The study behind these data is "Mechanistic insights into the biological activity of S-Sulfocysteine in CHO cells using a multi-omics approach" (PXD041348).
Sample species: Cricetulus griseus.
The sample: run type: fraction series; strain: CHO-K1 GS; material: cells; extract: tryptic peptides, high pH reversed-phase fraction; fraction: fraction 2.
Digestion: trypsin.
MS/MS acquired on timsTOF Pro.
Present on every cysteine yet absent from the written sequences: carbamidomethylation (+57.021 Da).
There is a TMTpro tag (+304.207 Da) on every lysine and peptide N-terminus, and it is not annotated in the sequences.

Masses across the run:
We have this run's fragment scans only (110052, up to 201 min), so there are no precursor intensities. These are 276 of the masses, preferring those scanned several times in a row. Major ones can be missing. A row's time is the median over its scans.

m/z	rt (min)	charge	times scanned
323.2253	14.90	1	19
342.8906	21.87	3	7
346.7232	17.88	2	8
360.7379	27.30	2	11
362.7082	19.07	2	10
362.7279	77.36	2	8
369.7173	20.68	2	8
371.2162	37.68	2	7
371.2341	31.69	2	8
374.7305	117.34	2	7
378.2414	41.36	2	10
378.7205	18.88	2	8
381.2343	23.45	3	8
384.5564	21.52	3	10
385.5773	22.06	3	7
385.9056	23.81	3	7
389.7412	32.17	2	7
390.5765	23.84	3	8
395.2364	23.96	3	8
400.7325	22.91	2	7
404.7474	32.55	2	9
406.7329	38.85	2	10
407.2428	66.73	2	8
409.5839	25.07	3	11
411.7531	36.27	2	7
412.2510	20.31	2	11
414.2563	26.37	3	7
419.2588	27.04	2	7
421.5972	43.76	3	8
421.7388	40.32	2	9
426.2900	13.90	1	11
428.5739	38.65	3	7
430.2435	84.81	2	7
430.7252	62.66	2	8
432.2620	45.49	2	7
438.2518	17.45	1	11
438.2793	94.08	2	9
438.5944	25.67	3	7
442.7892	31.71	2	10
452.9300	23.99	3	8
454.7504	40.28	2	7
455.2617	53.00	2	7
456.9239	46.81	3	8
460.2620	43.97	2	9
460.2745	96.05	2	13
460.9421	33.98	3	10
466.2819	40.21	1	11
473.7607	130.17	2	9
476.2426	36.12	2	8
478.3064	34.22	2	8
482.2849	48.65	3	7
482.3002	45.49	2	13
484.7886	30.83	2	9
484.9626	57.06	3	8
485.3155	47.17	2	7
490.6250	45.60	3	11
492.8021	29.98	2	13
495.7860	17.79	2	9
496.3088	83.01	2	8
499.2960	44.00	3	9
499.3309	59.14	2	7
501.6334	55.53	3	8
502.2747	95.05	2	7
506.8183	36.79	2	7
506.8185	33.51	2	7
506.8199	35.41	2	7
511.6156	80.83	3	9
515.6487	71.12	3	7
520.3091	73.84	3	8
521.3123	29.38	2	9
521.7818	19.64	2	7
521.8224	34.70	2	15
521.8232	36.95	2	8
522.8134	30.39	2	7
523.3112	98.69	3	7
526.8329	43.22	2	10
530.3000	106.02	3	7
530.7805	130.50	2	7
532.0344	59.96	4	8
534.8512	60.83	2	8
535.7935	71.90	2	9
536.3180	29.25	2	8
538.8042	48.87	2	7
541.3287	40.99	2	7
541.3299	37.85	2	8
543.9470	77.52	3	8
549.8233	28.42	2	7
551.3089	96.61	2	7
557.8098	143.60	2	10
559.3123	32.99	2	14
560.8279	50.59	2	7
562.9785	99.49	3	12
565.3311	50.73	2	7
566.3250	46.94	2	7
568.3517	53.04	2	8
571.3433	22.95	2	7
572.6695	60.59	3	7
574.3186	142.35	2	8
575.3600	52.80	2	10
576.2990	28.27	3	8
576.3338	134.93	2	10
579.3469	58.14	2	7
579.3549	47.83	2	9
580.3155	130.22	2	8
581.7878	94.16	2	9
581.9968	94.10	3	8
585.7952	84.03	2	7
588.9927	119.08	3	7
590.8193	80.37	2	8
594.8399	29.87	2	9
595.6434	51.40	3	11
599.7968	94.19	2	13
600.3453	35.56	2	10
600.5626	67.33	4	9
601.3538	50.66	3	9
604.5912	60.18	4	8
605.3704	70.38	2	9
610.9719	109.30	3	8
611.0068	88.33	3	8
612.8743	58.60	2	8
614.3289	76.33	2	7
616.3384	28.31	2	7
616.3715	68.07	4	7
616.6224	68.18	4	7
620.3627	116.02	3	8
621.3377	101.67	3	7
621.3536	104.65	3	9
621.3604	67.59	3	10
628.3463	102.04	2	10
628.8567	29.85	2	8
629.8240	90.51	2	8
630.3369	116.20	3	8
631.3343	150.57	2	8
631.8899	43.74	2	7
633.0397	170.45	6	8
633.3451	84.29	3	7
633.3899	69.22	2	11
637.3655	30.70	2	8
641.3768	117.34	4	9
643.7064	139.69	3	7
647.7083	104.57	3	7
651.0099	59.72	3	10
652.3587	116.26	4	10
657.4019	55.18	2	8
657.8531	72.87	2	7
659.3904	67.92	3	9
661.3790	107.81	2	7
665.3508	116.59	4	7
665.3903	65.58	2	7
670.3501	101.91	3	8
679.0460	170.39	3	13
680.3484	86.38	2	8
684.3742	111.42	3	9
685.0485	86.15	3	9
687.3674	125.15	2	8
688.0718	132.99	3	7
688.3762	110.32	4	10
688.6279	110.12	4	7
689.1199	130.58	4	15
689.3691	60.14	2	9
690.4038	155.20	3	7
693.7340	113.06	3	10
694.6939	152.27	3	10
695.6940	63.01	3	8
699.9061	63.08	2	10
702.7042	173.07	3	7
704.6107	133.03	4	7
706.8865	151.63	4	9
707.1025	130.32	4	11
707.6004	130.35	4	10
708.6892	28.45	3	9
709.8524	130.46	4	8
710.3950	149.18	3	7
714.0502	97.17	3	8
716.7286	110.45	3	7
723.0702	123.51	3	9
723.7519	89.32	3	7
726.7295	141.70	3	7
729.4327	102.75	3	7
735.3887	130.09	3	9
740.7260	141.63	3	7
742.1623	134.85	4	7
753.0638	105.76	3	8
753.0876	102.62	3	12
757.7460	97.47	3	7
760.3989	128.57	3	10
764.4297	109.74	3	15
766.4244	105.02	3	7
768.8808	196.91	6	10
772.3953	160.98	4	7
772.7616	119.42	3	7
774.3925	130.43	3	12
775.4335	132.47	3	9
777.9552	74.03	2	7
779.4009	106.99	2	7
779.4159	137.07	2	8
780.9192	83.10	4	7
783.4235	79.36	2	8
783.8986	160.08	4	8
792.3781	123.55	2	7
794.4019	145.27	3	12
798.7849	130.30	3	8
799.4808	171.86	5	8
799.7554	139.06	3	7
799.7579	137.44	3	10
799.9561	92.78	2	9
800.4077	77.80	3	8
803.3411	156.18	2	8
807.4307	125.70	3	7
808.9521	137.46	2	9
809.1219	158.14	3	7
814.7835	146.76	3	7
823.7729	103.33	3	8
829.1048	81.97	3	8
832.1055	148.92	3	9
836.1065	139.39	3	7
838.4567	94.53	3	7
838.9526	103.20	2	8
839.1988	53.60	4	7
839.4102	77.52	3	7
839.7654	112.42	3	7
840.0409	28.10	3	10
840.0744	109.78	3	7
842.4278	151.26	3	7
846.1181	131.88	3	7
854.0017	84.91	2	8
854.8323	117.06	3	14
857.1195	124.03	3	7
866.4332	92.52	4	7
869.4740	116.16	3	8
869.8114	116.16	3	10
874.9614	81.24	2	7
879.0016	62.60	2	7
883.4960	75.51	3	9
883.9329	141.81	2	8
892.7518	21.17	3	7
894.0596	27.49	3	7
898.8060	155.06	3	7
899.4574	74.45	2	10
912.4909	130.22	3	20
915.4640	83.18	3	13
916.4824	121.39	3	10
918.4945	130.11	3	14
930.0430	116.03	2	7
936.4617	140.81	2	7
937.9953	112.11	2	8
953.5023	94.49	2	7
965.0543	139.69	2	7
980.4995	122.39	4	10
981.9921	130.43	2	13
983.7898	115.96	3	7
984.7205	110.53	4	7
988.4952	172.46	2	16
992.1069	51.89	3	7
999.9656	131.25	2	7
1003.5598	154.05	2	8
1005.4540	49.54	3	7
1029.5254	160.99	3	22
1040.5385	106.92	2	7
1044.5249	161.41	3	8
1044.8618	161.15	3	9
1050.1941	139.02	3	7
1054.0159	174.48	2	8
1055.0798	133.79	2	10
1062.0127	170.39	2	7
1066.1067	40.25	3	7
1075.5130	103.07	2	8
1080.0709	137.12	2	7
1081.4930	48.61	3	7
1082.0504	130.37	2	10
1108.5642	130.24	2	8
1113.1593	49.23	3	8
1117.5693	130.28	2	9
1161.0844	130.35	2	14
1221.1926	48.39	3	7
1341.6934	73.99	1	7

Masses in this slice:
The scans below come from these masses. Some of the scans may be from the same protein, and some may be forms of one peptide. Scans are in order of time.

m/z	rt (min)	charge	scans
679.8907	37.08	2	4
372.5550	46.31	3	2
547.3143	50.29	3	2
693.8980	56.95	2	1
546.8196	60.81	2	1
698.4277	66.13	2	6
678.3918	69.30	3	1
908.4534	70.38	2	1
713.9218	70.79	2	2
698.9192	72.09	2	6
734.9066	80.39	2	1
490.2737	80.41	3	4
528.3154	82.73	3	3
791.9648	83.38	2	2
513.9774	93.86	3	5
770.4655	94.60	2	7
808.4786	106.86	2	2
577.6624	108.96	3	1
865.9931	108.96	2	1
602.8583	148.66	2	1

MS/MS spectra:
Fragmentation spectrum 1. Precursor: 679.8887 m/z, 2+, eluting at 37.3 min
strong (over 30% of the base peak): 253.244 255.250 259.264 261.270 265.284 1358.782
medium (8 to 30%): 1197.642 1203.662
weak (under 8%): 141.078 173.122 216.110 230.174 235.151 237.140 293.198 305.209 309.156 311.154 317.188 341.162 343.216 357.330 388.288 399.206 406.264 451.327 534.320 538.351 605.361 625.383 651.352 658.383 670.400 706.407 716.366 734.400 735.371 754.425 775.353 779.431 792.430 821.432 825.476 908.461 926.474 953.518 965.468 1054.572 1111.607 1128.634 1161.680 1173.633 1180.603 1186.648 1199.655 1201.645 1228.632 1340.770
What each peak is: b(1)+ = 406.264, b(2)+ = 534.320, y(2)+ = 538.351, b(3)+ = 605.361, y(3)+ = 625.383, a(4)+ = 706.407, b(4)+ = 734.400, y(4)+ = 754.425, b(5)+ = 821.432, b(6)+ = 908.461, y(6)+ = 953.518, precursor+ = 1358.782
Candidate peptides:
  TQAESSK, probability 90%
Source protein: Rho-associated protein kinase (Rock2, A0A8C2MBP2)

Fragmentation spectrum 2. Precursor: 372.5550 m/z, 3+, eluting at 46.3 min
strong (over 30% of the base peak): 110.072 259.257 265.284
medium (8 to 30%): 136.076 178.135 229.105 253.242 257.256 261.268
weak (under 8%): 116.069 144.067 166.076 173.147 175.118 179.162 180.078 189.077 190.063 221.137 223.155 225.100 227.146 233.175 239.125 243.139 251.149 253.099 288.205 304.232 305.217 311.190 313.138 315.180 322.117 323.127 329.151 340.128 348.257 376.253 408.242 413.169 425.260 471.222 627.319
What each peak is: H immonium = 110.072, y(1)+ = 175.118, y(2)+ = 288.205, a(1)+ = 348.257, b(1)+ = 376.253, y(3)+ = 425.260, y(5)+ = 627.319
Candidate peptides:
  AISDHIR, probability 95%
Source protein: Malate dehydrogenase (Mdh1, G3HDQ2)

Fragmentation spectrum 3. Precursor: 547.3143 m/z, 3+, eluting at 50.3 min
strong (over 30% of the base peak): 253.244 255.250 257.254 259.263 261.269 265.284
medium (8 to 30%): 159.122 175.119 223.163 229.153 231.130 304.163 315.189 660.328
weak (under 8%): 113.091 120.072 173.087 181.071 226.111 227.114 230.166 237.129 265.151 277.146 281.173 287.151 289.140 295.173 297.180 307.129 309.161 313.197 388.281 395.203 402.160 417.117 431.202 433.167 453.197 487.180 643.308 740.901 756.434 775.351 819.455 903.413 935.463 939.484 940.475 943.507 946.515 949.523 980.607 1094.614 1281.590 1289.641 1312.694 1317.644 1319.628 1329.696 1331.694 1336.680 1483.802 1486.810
What each peak is: y(1)+ = 175.119, y(2)+ = 304.163, y(3)-NH3+ = 402.160, y(5)-NH3+ = 643.308, y(5)+ = 660.328, y(6)+ = 775.351, y(7)+ = 903.413, b(3)+ = 980.607
Candidate peptides:
  KQDLQDER, probability 90%
Source protein: Rho-associated protein kinase (Rock2, A0A8C2MBP2)

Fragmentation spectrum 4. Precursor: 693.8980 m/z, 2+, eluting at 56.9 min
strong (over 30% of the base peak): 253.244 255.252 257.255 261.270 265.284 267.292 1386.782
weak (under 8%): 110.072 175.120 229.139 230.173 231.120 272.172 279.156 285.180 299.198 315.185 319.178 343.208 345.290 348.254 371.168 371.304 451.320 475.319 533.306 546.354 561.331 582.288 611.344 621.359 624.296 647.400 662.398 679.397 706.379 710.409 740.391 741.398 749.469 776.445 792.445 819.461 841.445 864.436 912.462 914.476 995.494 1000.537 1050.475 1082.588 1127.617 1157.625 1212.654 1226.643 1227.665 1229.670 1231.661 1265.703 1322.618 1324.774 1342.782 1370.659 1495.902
What each peak is: a(1)+ = 348.254, y(1)+ = 451.320, b(2)+ = 475.319, b(3)+ = 546.354, y(2)+ = 611.344, b(4)+ = 647.400, y(3)+ = 740.391, b(5)+ = 776.445, y(4)+ = 841.445, y(5)+ = 912.462, precursor+ = 1386.782
Candidate peptides:
  AVATECK, probability 90%
Source protein: Katanin p60 ATPase-containing subunit A1 (KATNA1, A0A061IFF3)

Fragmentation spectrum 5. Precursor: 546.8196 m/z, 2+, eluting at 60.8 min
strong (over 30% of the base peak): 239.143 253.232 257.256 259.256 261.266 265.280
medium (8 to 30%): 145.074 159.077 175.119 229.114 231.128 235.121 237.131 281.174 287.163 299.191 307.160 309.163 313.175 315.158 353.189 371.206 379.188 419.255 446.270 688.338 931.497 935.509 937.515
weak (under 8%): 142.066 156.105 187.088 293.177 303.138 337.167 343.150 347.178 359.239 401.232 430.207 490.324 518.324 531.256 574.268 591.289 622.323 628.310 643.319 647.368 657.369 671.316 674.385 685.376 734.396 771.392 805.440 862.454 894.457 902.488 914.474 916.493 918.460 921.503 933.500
What each peak is: y(1)+ = 175.119, y(3)+ = 359.239, b(1)+ = 419.255, y(4)+ = 446.270, a(2)+ = 490.324, b(2)+ = 518.324, b(3)+ = 647.368, y(6)+ = 674.385, b(4)+ = 734.396, b(5)+ = 805.440
Candidate peptides:
  NVESALR, probability 85%
Source protein: Rho-associated protein kinase (Rock2, A0A8C2MBP2)

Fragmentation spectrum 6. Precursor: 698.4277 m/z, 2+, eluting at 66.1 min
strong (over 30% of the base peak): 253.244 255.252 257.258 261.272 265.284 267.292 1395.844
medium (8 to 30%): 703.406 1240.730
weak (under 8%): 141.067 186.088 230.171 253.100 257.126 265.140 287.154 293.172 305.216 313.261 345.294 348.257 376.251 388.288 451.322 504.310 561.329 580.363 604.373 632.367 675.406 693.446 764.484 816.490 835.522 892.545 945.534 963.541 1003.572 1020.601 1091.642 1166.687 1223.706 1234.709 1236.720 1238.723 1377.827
What each peak is: whole tag = 305.216, a(1)+ = 348.257, b(1)+ = 376.251, y(1)+ = 451.322, b(2)+ = 504.310, b(3)+ = 561.329, y(2)+ = 580.363, a(4)+ = 604.373, b(4)+ = 632.367, a(5)+ = 675.406, y(3)+ = 693.446, b(5)+ = 703.406, y(4)+ = 764.484, b(6)+ = 816.490, y(5)+ = 835.522, y(6)+ = 892.545, b(7)+ = 945.534, y(7)-NH3+ = 1003.572, y(7)+ = 1020.601, precursor+ = 1395.844
Candidate peptides:
  AQGAALEK, probability 90%
Source protein: Malate dehydrogenase (Mdh1, G3HDQ2)

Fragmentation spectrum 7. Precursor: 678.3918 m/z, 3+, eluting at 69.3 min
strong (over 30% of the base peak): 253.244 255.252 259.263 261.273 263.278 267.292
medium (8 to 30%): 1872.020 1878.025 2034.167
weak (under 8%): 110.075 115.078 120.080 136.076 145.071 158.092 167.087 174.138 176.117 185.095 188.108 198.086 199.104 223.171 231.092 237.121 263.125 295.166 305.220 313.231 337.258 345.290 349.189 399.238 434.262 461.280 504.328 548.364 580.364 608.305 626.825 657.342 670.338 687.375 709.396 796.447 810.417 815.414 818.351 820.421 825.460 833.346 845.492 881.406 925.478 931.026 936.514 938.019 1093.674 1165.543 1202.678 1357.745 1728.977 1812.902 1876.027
What each peak is: b(1)+ = 434.262, y(2)+ = 580.364, y(3)+ = 709.396, y(4)+ = 796.447, y(5)+ = 925.478
Candidate peptides:
  ELKEESEEK, probability 90%
Source protein: Rho-associated protein kinase (Rock2, A0A8C2MBP2)

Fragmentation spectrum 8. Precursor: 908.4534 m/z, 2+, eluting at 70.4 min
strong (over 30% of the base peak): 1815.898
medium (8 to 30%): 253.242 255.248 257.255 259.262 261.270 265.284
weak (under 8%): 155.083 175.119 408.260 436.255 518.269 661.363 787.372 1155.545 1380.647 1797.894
What each peak is: y(1)+ = 175.119, a(1)+ = 408.260, b(1)+ = 436.255, y(6)+ = 518.269, b(4)+ = 661.363, y(9)+ = 787.372, y(13)+ = 1155.545, y(16)+ = 1380.647, precursor+ = 1815.898
Candidate peptides:
  MPGAPEAAPGDGAGASR, probability 90%
Source protein: Rho-associated protein kinase (Rock2, A0A8C2MBP2)

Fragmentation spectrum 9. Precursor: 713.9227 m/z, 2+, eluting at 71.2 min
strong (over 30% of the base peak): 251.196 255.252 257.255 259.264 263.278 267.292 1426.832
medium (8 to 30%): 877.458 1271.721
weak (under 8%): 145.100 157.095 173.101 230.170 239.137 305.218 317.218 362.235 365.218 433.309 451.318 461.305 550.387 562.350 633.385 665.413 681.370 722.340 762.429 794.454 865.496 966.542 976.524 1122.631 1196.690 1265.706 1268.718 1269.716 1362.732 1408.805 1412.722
What each peak is: b(1)+ = 362.235, a(2)+ = 433.309, y(1)+ = 451.318, b(2)+ = 461.305, y(2)+ = 550.387, b(3)+ = 562.350, b(4)+ = 633.385, y(3)+ = 665.413, b(5)+ = 762.429, y(4)+ = 794.454, y(5)+ = 865.496, b(6)+ = 877.458, y(6)+ = 966.542, b(7)+ = 976.524, precursor+ = 1426.832
Candidate peptides:
  GVTAEDVK, probability 90%
Source protein: Malate dehydrogenase (Mdh1, G3HDQ2)

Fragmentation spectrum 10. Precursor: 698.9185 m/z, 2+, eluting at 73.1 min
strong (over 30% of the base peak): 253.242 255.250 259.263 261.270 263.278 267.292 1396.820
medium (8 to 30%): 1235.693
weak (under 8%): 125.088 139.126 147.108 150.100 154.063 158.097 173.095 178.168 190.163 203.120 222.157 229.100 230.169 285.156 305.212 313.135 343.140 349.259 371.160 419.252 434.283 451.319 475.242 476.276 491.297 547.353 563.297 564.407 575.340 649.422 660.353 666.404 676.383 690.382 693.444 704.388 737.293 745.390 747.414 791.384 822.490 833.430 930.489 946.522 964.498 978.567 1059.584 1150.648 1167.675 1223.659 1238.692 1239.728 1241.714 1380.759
What each peak is: whole tag = 305.212, b(1)+ = 419.252, y(1)+ = 451.319, b(2)+ = 476.276, a(3)+ = 547.353, y(2)+ = 564.407, b(3)+ = 575.340, y(3)+ = 693.444, b(4)+ = 704.388, y(4)+ = 822.490, b(5)+ = 833.430, b(6)+ = 946.522, y(6)+ = 978.567, precursor+ = 1396.820
Candidate peptides:
  NGVEEIK, probability 90%
Source protein: Rho-associated protein kinase (Rock2, A0A8C2MBP2)

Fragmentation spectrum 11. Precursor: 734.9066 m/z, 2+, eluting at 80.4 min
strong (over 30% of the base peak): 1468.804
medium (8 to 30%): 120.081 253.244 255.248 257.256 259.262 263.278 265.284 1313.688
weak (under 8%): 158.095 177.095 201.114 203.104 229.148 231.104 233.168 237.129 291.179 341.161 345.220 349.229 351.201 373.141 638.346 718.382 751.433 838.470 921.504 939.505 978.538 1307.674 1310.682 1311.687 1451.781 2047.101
What each peak is: F immonium = 120.081, y(1)-NH3+ = 158.095, b(3)+ = 638.346, y(6)+ = 718.382, b(4)+ = 751.433, b(5)+ = 838.470, b(6)-H2O+ = 921.504, b(6)+ = 939.505, y(8)+ = 978.538, precursor+ = 1468.804
Candidate peptides:
  GEFISTVQQR, probability 90%
Source protein: Malate dehydrogenase (Mdh1, G3HDQ2)

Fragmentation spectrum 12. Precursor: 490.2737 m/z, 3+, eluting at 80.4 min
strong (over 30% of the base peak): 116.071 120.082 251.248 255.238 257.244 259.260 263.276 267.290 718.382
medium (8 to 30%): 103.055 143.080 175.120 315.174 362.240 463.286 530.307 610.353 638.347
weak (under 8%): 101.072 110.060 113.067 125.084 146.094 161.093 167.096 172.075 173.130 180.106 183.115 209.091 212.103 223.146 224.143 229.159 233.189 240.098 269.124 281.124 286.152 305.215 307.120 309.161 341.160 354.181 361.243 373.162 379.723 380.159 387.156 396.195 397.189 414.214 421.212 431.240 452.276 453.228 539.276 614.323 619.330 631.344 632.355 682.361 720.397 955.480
What each peak is: Q immonium = 101.072, F immonium = 120.082, y(1)+ = 175.120, y(2)-NH3+ = 286.152, whole tag = 305.215, b(1)+ = 362.240, y(3)-NH3+ = 414.214, y(3)+ = 431.240, a(2)+ = 463.286, y(4)+ = 530.307, a(3)+ = 610.353, y(5)-NH3+ = 614.323, y(5)+ = 631.344, b(3)+ = 638.347, y(6)+ = 718.382
Candidate peptides:
  GEFISTVQQR, probability 99%
Source protein: Malate dehydrogenase (Mdh1, G3HDQ2)

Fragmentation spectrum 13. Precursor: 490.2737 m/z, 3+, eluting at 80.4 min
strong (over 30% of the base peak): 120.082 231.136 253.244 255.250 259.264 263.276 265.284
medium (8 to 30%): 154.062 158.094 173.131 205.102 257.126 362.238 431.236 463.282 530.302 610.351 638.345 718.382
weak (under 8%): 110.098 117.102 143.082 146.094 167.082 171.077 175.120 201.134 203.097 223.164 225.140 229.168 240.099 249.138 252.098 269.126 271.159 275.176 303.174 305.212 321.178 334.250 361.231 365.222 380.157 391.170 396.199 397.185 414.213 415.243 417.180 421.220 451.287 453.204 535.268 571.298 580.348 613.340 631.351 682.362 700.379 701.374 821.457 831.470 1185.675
Same precursor as scan 12 and at about the same time. Shared peaks include that scan's b(1)+, b(3)+, y(1)+, y(3)+, y(4)+, y(5)+ and y(6)+.
What each peak is: F immonium = 120.082, y(1)-NH3+ = 158.094, y(1)+ = 175.120, y(2)+ = 303.174, whole tag = 305.212, b(1)+ = 362.238, y(3)-NH3+ = 414.213, y(3)+ = 431.236, a(2)+ = 463.282, y(4)+ = 530.302, a(3)+ = 610.351, y(5)-H2O+ = 613.340, y(5)+ = 631.351, b(3)+ = 638.345, y(6)-H2O+ = 700.379, y(6)+ = 718.382, y(7)+ = 831.470
Candidate peptides:
  GEFISTVQQR, probability 99%
Source protein: Malate dehydrogenase (Mdh1, G3HDQ2)

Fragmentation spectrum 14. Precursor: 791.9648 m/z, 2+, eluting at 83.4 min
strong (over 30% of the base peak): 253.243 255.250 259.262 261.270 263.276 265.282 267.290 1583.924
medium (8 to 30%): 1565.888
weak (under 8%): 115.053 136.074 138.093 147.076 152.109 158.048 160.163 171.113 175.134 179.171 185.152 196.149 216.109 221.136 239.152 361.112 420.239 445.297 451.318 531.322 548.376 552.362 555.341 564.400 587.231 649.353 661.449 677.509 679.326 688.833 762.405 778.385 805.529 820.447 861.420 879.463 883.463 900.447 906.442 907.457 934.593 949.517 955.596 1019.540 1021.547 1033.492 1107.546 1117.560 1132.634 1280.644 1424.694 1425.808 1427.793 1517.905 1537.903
What each peak is: b(1)+ = 420.239, y(1)+ = 451.318, y(2)+ = 564.400, b(3)+ = 649.353, b(4)+ = 778.385, b(5)+ = 906.442, y(5)+ = 934.593, b(6)+ = 1019.540, b(7)+ = 1132.634
Candidate peptides:
  DTQEQLLK, probability 90%
Source protein: Rho-associated protein kinase (Rock2, A0A8C2MBP2)

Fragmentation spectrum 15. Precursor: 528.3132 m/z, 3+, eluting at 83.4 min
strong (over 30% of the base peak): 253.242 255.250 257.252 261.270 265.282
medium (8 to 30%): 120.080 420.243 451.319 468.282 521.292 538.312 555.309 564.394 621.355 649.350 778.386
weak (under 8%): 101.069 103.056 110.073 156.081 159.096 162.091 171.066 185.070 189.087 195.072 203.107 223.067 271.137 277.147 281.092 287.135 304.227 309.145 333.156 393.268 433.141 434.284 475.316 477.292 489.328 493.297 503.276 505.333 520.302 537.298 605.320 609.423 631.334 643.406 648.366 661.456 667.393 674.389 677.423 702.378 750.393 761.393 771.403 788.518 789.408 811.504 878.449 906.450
The same neutral mass as scan 14, at another charge and at about the same time. The peaks in common include scan 14's b(1)+, b(3)+, b(4)+, b(5)+, y(1)+ and y(2)+.
What each peak is: b(1)+ = 420.243, y(1)+ = 451.319, a(2)+ = 493.297, b(2)-H2O+ = 503.276, b(2)+ = 521.292, y(2)+ = 564.394, a(3)+ = 621.355, b(3)-H2O+ = 631.334, b(3)+ = 649.350, a(4)+ = 750.393, b(4)+ = 778.386, y(4)-NH3+ = 788.518, a(5)+ = 878.449, b(5)+ = 906.450
Candidate peptides:
  DTQEQLLK, probability 99%
Source protein: Rho-associated protein kinase (Rock2, A0A8C2MBP2)

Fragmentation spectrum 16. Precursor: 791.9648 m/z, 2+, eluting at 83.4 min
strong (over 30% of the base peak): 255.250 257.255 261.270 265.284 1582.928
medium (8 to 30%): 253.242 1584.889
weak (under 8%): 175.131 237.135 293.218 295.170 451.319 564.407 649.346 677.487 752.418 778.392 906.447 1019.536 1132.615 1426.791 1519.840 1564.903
The same precursor as scan 14 and at about the same time. Recurring here: scan 14's b(3)+, b(4)+, b(5)+, b(6)+, b(7)+, y(1)+ and y(2)+.
What each peak is: y(1)+ = 451.319, y(2)+ = 564.407, b(3)+ = 649.346, y(3)+ = 677.487, b(4)+ = 778.392, b(5)+ = 906.447, b(6)+ = 1019.536, b(7)+ = 1132.615, precursor+ = 1582.928
Candidate peptides:
  DTQEQLLK, probability 90%
Source protein: Rho-associated protein kinase (Rock2, A0A8C2MBP2)

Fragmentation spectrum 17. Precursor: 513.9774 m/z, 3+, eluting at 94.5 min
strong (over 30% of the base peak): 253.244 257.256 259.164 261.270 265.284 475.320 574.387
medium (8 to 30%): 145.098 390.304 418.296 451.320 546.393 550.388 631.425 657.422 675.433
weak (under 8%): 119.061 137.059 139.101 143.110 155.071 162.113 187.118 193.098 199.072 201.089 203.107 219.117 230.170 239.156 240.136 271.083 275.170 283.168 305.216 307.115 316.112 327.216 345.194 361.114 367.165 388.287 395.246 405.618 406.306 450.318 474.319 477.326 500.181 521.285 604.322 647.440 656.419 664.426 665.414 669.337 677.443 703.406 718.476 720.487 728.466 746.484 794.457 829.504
Compared with scan 9, the neutral mass is about 113.08 Da heavier. Shared peaks include scan 9's y(1)+, y(2)+, y(3)+ and y(4)+. Moved by the same mass: that scan's b(1)+ to 475.320 (b(2)+ here), b(2)+ to 574.387 (b(3)+ here), b(3)+ to 675.433 (b(4)+ here).
What each peak is: whole tag = 305.216, internal AED = 316.112, a(1)+ = 390.304, b(1)+ = 418.296, y(1)+ = 451.320, b(2)+ = 475.320, a(3)+ = 546.393, y(2)+ = 550.388, b(3)+ = 574.387, a(4)+ = 647.440, b(4)-H2O+ = 657.422, y(3)+ = 665.414, b(4)+ = 675.433, b(5)-H2O+ = 728.466, y(4)+ = 794.457
Candidate peptides:
  LGVTAEDVK, probability 99%
Source protein: Malate dehydrogenase (Mdh1, G3HDQ2)

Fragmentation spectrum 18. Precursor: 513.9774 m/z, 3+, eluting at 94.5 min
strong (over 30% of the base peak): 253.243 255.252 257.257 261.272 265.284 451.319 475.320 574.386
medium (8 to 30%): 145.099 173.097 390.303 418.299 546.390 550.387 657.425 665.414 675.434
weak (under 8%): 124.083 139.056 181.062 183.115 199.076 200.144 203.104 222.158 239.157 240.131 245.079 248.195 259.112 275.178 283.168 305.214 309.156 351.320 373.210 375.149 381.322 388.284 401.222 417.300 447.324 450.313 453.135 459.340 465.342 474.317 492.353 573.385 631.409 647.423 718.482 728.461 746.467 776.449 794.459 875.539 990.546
Same precursor as scan 17 and at about the same time. The peaks in common include that scan's b(1)+, b(2)+, b(3)+, b(4)+, y(1)+, y(2)+, y(3)+ and y(4)+.
What each peak is: whole tag = 305.214, a(1)+ = 390.303, b(1)+ = 418.299, a(2)+ = 447.324, y(1)+ = 451.319, b(2)+ = 475.320, a(3)+ = 546.390, y(2)+ = 550.387, b(3)+ = 574.386, b(4)-H2O+ = 657.425, y(3)+ = 665.414, b(4)+ = 675.434, a(5)+ = 718.482, b(5)-H2O+ = 728.461, b(5)+ = 746.467, y(4)-H2O+ = 776.449, y(4)+ = 794.459, b(7)+ = 990.546
Candidate peptides:
  LGVTAEDVK, probability 99%
Source protein: Malate dehydrogenase (Mdh1, G3HDQ2)

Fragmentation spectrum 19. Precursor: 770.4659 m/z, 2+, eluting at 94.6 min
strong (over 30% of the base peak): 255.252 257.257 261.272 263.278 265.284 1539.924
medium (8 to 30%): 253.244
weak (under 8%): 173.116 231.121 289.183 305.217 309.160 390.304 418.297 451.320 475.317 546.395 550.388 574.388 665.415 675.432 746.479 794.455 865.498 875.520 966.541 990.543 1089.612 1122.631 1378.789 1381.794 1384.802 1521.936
The same neutral mass as scan 17, at another charge and at about the same time. Recurring here: scan 17's b(1)+, b(2)+, b(3)+, b(4)+, y(1)+, y(2)+, y(3)+ and y(4)+.
What each peak is: whole tag = 305.217, a(1)+ = 390.304, b(1)+ = 418.297, y(1)+ = 451.320, b(2)+ = 475.317, a(3)+ = 546.395, y(2)+ = 550.388, b(3)+ = 574.388, y(3)+ = 665.415, b(4)+ = 675.432, b(5)+ = 746.479, y(4)+ = 794.455, y(5)+ = 865.498, b(6)+ = 875.520, y(6)+ = 966.541, b(7)+ = 990.543, b(8)+ = 1089.612, y(8)+ = 1122.631, precursor+ = 1539.924
Candidate peptides:
  LGVTAEDVK, probability 90%
Source protein: Malate dehydrogenase (Mdh1, G3HDQ2)

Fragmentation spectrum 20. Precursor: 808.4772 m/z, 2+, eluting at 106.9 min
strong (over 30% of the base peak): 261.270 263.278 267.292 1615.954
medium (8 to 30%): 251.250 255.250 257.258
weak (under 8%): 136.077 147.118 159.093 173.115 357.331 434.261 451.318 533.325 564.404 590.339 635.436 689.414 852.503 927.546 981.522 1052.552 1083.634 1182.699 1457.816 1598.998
What each peak is: Y immonium = 136.077, b(1)+ = 434.261, y(1)+ = 451.318, b(2)+ = 533.325, y(2)+ = 564.404, b(3)+ = 590.339, y(3)+ = 635.436, b(4)+ = 689.414, y(5)+ = 927.546, b(6)+ = 981.522, b(7)+ = 1052.552, y(7)+ = 1083.634, y(8)+ = 1182.699, precursor+ = 1615.954
Candidate peptides:
  EVGVYEALK, probability 90%
Source protein: Malate dehydrogenase (Mdh1, G3HDQ2)

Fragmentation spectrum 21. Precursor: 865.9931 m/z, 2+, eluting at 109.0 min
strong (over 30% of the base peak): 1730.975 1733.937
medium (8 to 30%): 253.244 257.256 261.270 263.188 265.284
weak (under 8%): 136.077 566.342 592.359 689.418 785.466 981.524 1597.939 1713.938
Relative to scan 20, this peptide measures about 115.03 Da heavier. Recurring here: that scan's b(4)+ and b(6)+. Moved by the same mass: that scan's y(1)+ to 566.342 (y(2)+ here).
What each peak is: Y immonium = 136.077, y(2)+ = 566.342, b(4)+ = 689.418, b(6)+ = 981.524, b(9)+ = 1597.939, precursor+ = 1730.975
Candidate peptides:
  EVGVYEALKD, probability 90%
Source protein: Malate dehydrogenase (Mdh1, G3HDQ2)

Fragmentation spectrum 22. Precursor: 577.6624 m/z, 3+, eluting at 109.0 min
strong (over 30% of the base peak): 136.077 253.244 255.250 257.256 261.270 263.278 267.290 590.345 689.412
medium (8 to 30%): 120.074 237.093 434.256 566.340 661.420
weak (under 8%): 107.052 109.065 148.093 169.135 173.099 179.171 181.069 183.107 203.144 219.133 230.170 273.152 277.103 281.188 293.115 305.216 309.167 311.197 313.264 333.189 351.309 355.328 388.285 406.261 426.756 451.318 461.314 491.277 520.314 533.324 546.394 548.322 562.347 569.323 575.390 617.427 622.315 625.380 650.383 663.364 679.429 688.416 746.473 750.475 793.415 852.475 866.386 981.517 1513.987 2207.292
Same neutral mass as scan 21, at another charge and at about the same time. Shared peaks include scan 21's b(4)+, b(6)+ and y(2)+.
What each peak is: Y immonium = 136.077, whole tag = 305.216, a(1)+ = 406.261, b(1)+ = 434.256, b(2)+ = 533.324, a(3)+ = 562.347, y(2)+ = 566.340, b(3)+ = 590.345, internal ALK = 617.427, y(3)-H2O+ = 661.420, y(3)+ = 679.429, b(4)+ = 689.412, internal EALK = 746.473, b(5)+ = 852.475, b(6)+ = 981.517
Candidate peptides:
  EVGVYEALKD, probability 99%
Source protein: Malate dehydrogenase (Mdh1, G3HDQ2)

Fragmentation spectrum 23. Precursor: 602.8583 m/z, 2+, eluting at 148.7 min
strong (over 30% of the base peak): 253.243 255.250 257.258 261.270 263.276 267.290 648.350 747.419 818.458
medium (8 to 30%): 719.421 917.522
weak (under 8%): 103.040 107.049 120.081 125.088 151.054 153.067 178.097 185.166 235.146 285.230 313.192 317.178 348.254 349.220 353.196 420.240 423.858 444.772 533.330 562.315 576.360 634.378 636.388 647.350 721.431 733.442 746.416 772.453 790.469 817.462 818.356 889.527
What each peak is: b(1)+ = 420.240, b(3)+ = 648.350, a(4)+ = 719.421, b(4)+ = 747.419, b(5)+ = 818.458, a(6)+ = 889.527, b(6)+ = 917.522
Candidate peptides:
  DLDVAVLVG, probability 95%
Source protein: Malate dehydrogenase (Mdh1, G3HDQ2)

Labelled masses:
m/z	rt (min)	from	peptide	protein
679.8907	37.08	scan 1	TQAESSK	Rock2
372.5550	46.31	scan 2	AISDHIR	Mdh1
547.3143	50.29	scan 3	KQDLQDER	Rock2
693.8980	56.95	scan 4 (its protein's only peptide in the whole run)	AVATECK	KATNA1 (rests on one peptide)
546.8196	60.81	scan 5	NVESALR	Rock2
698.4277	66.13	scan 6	AQGAALEK	Mdh1
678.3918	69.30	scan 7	ELKEESEEK	Rock2
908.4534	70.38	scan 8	MPGAPEAAPGDGAGASR	Rock2
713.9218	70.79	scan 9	GVTAEDVK	Mdh1
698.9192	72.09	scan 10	NGVEEIK	Rock2
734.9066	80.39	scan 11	GEFISTVQQR	Mdh1
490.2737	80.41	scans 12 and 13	GEFISTVQQR	Mdh1
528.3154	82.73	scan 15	DTQEQLLK	Rock2
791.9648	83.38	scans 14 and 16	DTQEQLLK	Rock2
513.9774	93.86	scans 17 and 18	LGVTAEDVK	Mdh1
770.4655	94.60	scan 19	LGVTAEDVK	Mdh1
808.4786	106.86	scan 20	EVGVYEALK	Mdh1
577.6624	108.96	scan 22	EVGVYEALKD	Mdh1
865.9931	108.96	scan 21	EVGVYEALKD	Mdh1
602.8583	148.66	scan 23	DLDVAVLVG	Mdh1

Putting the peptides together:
- Scans 1, 3, 5, 7, 8, 10, 14, 15 and 16: 7 peptides of Rho-associated protein kinase (Rock2, A0A8C2MBP2). These scans cover residues 10-26, 343-349, 493-499, 584-590, 882-890, 901-908 and 998-1005 of its 1388 residues.
- Scans 2, 6, 9, 11, 12, 13, 17, 18, 19, 20, 21, 22 and 23: 8 peptides of Malate dehydrogenase (Mdh1, G3HDQ2). These scans cover residues 80-88, 111-118, 171-179, 206-215, 221-230 and 249-255 of its 334 residues.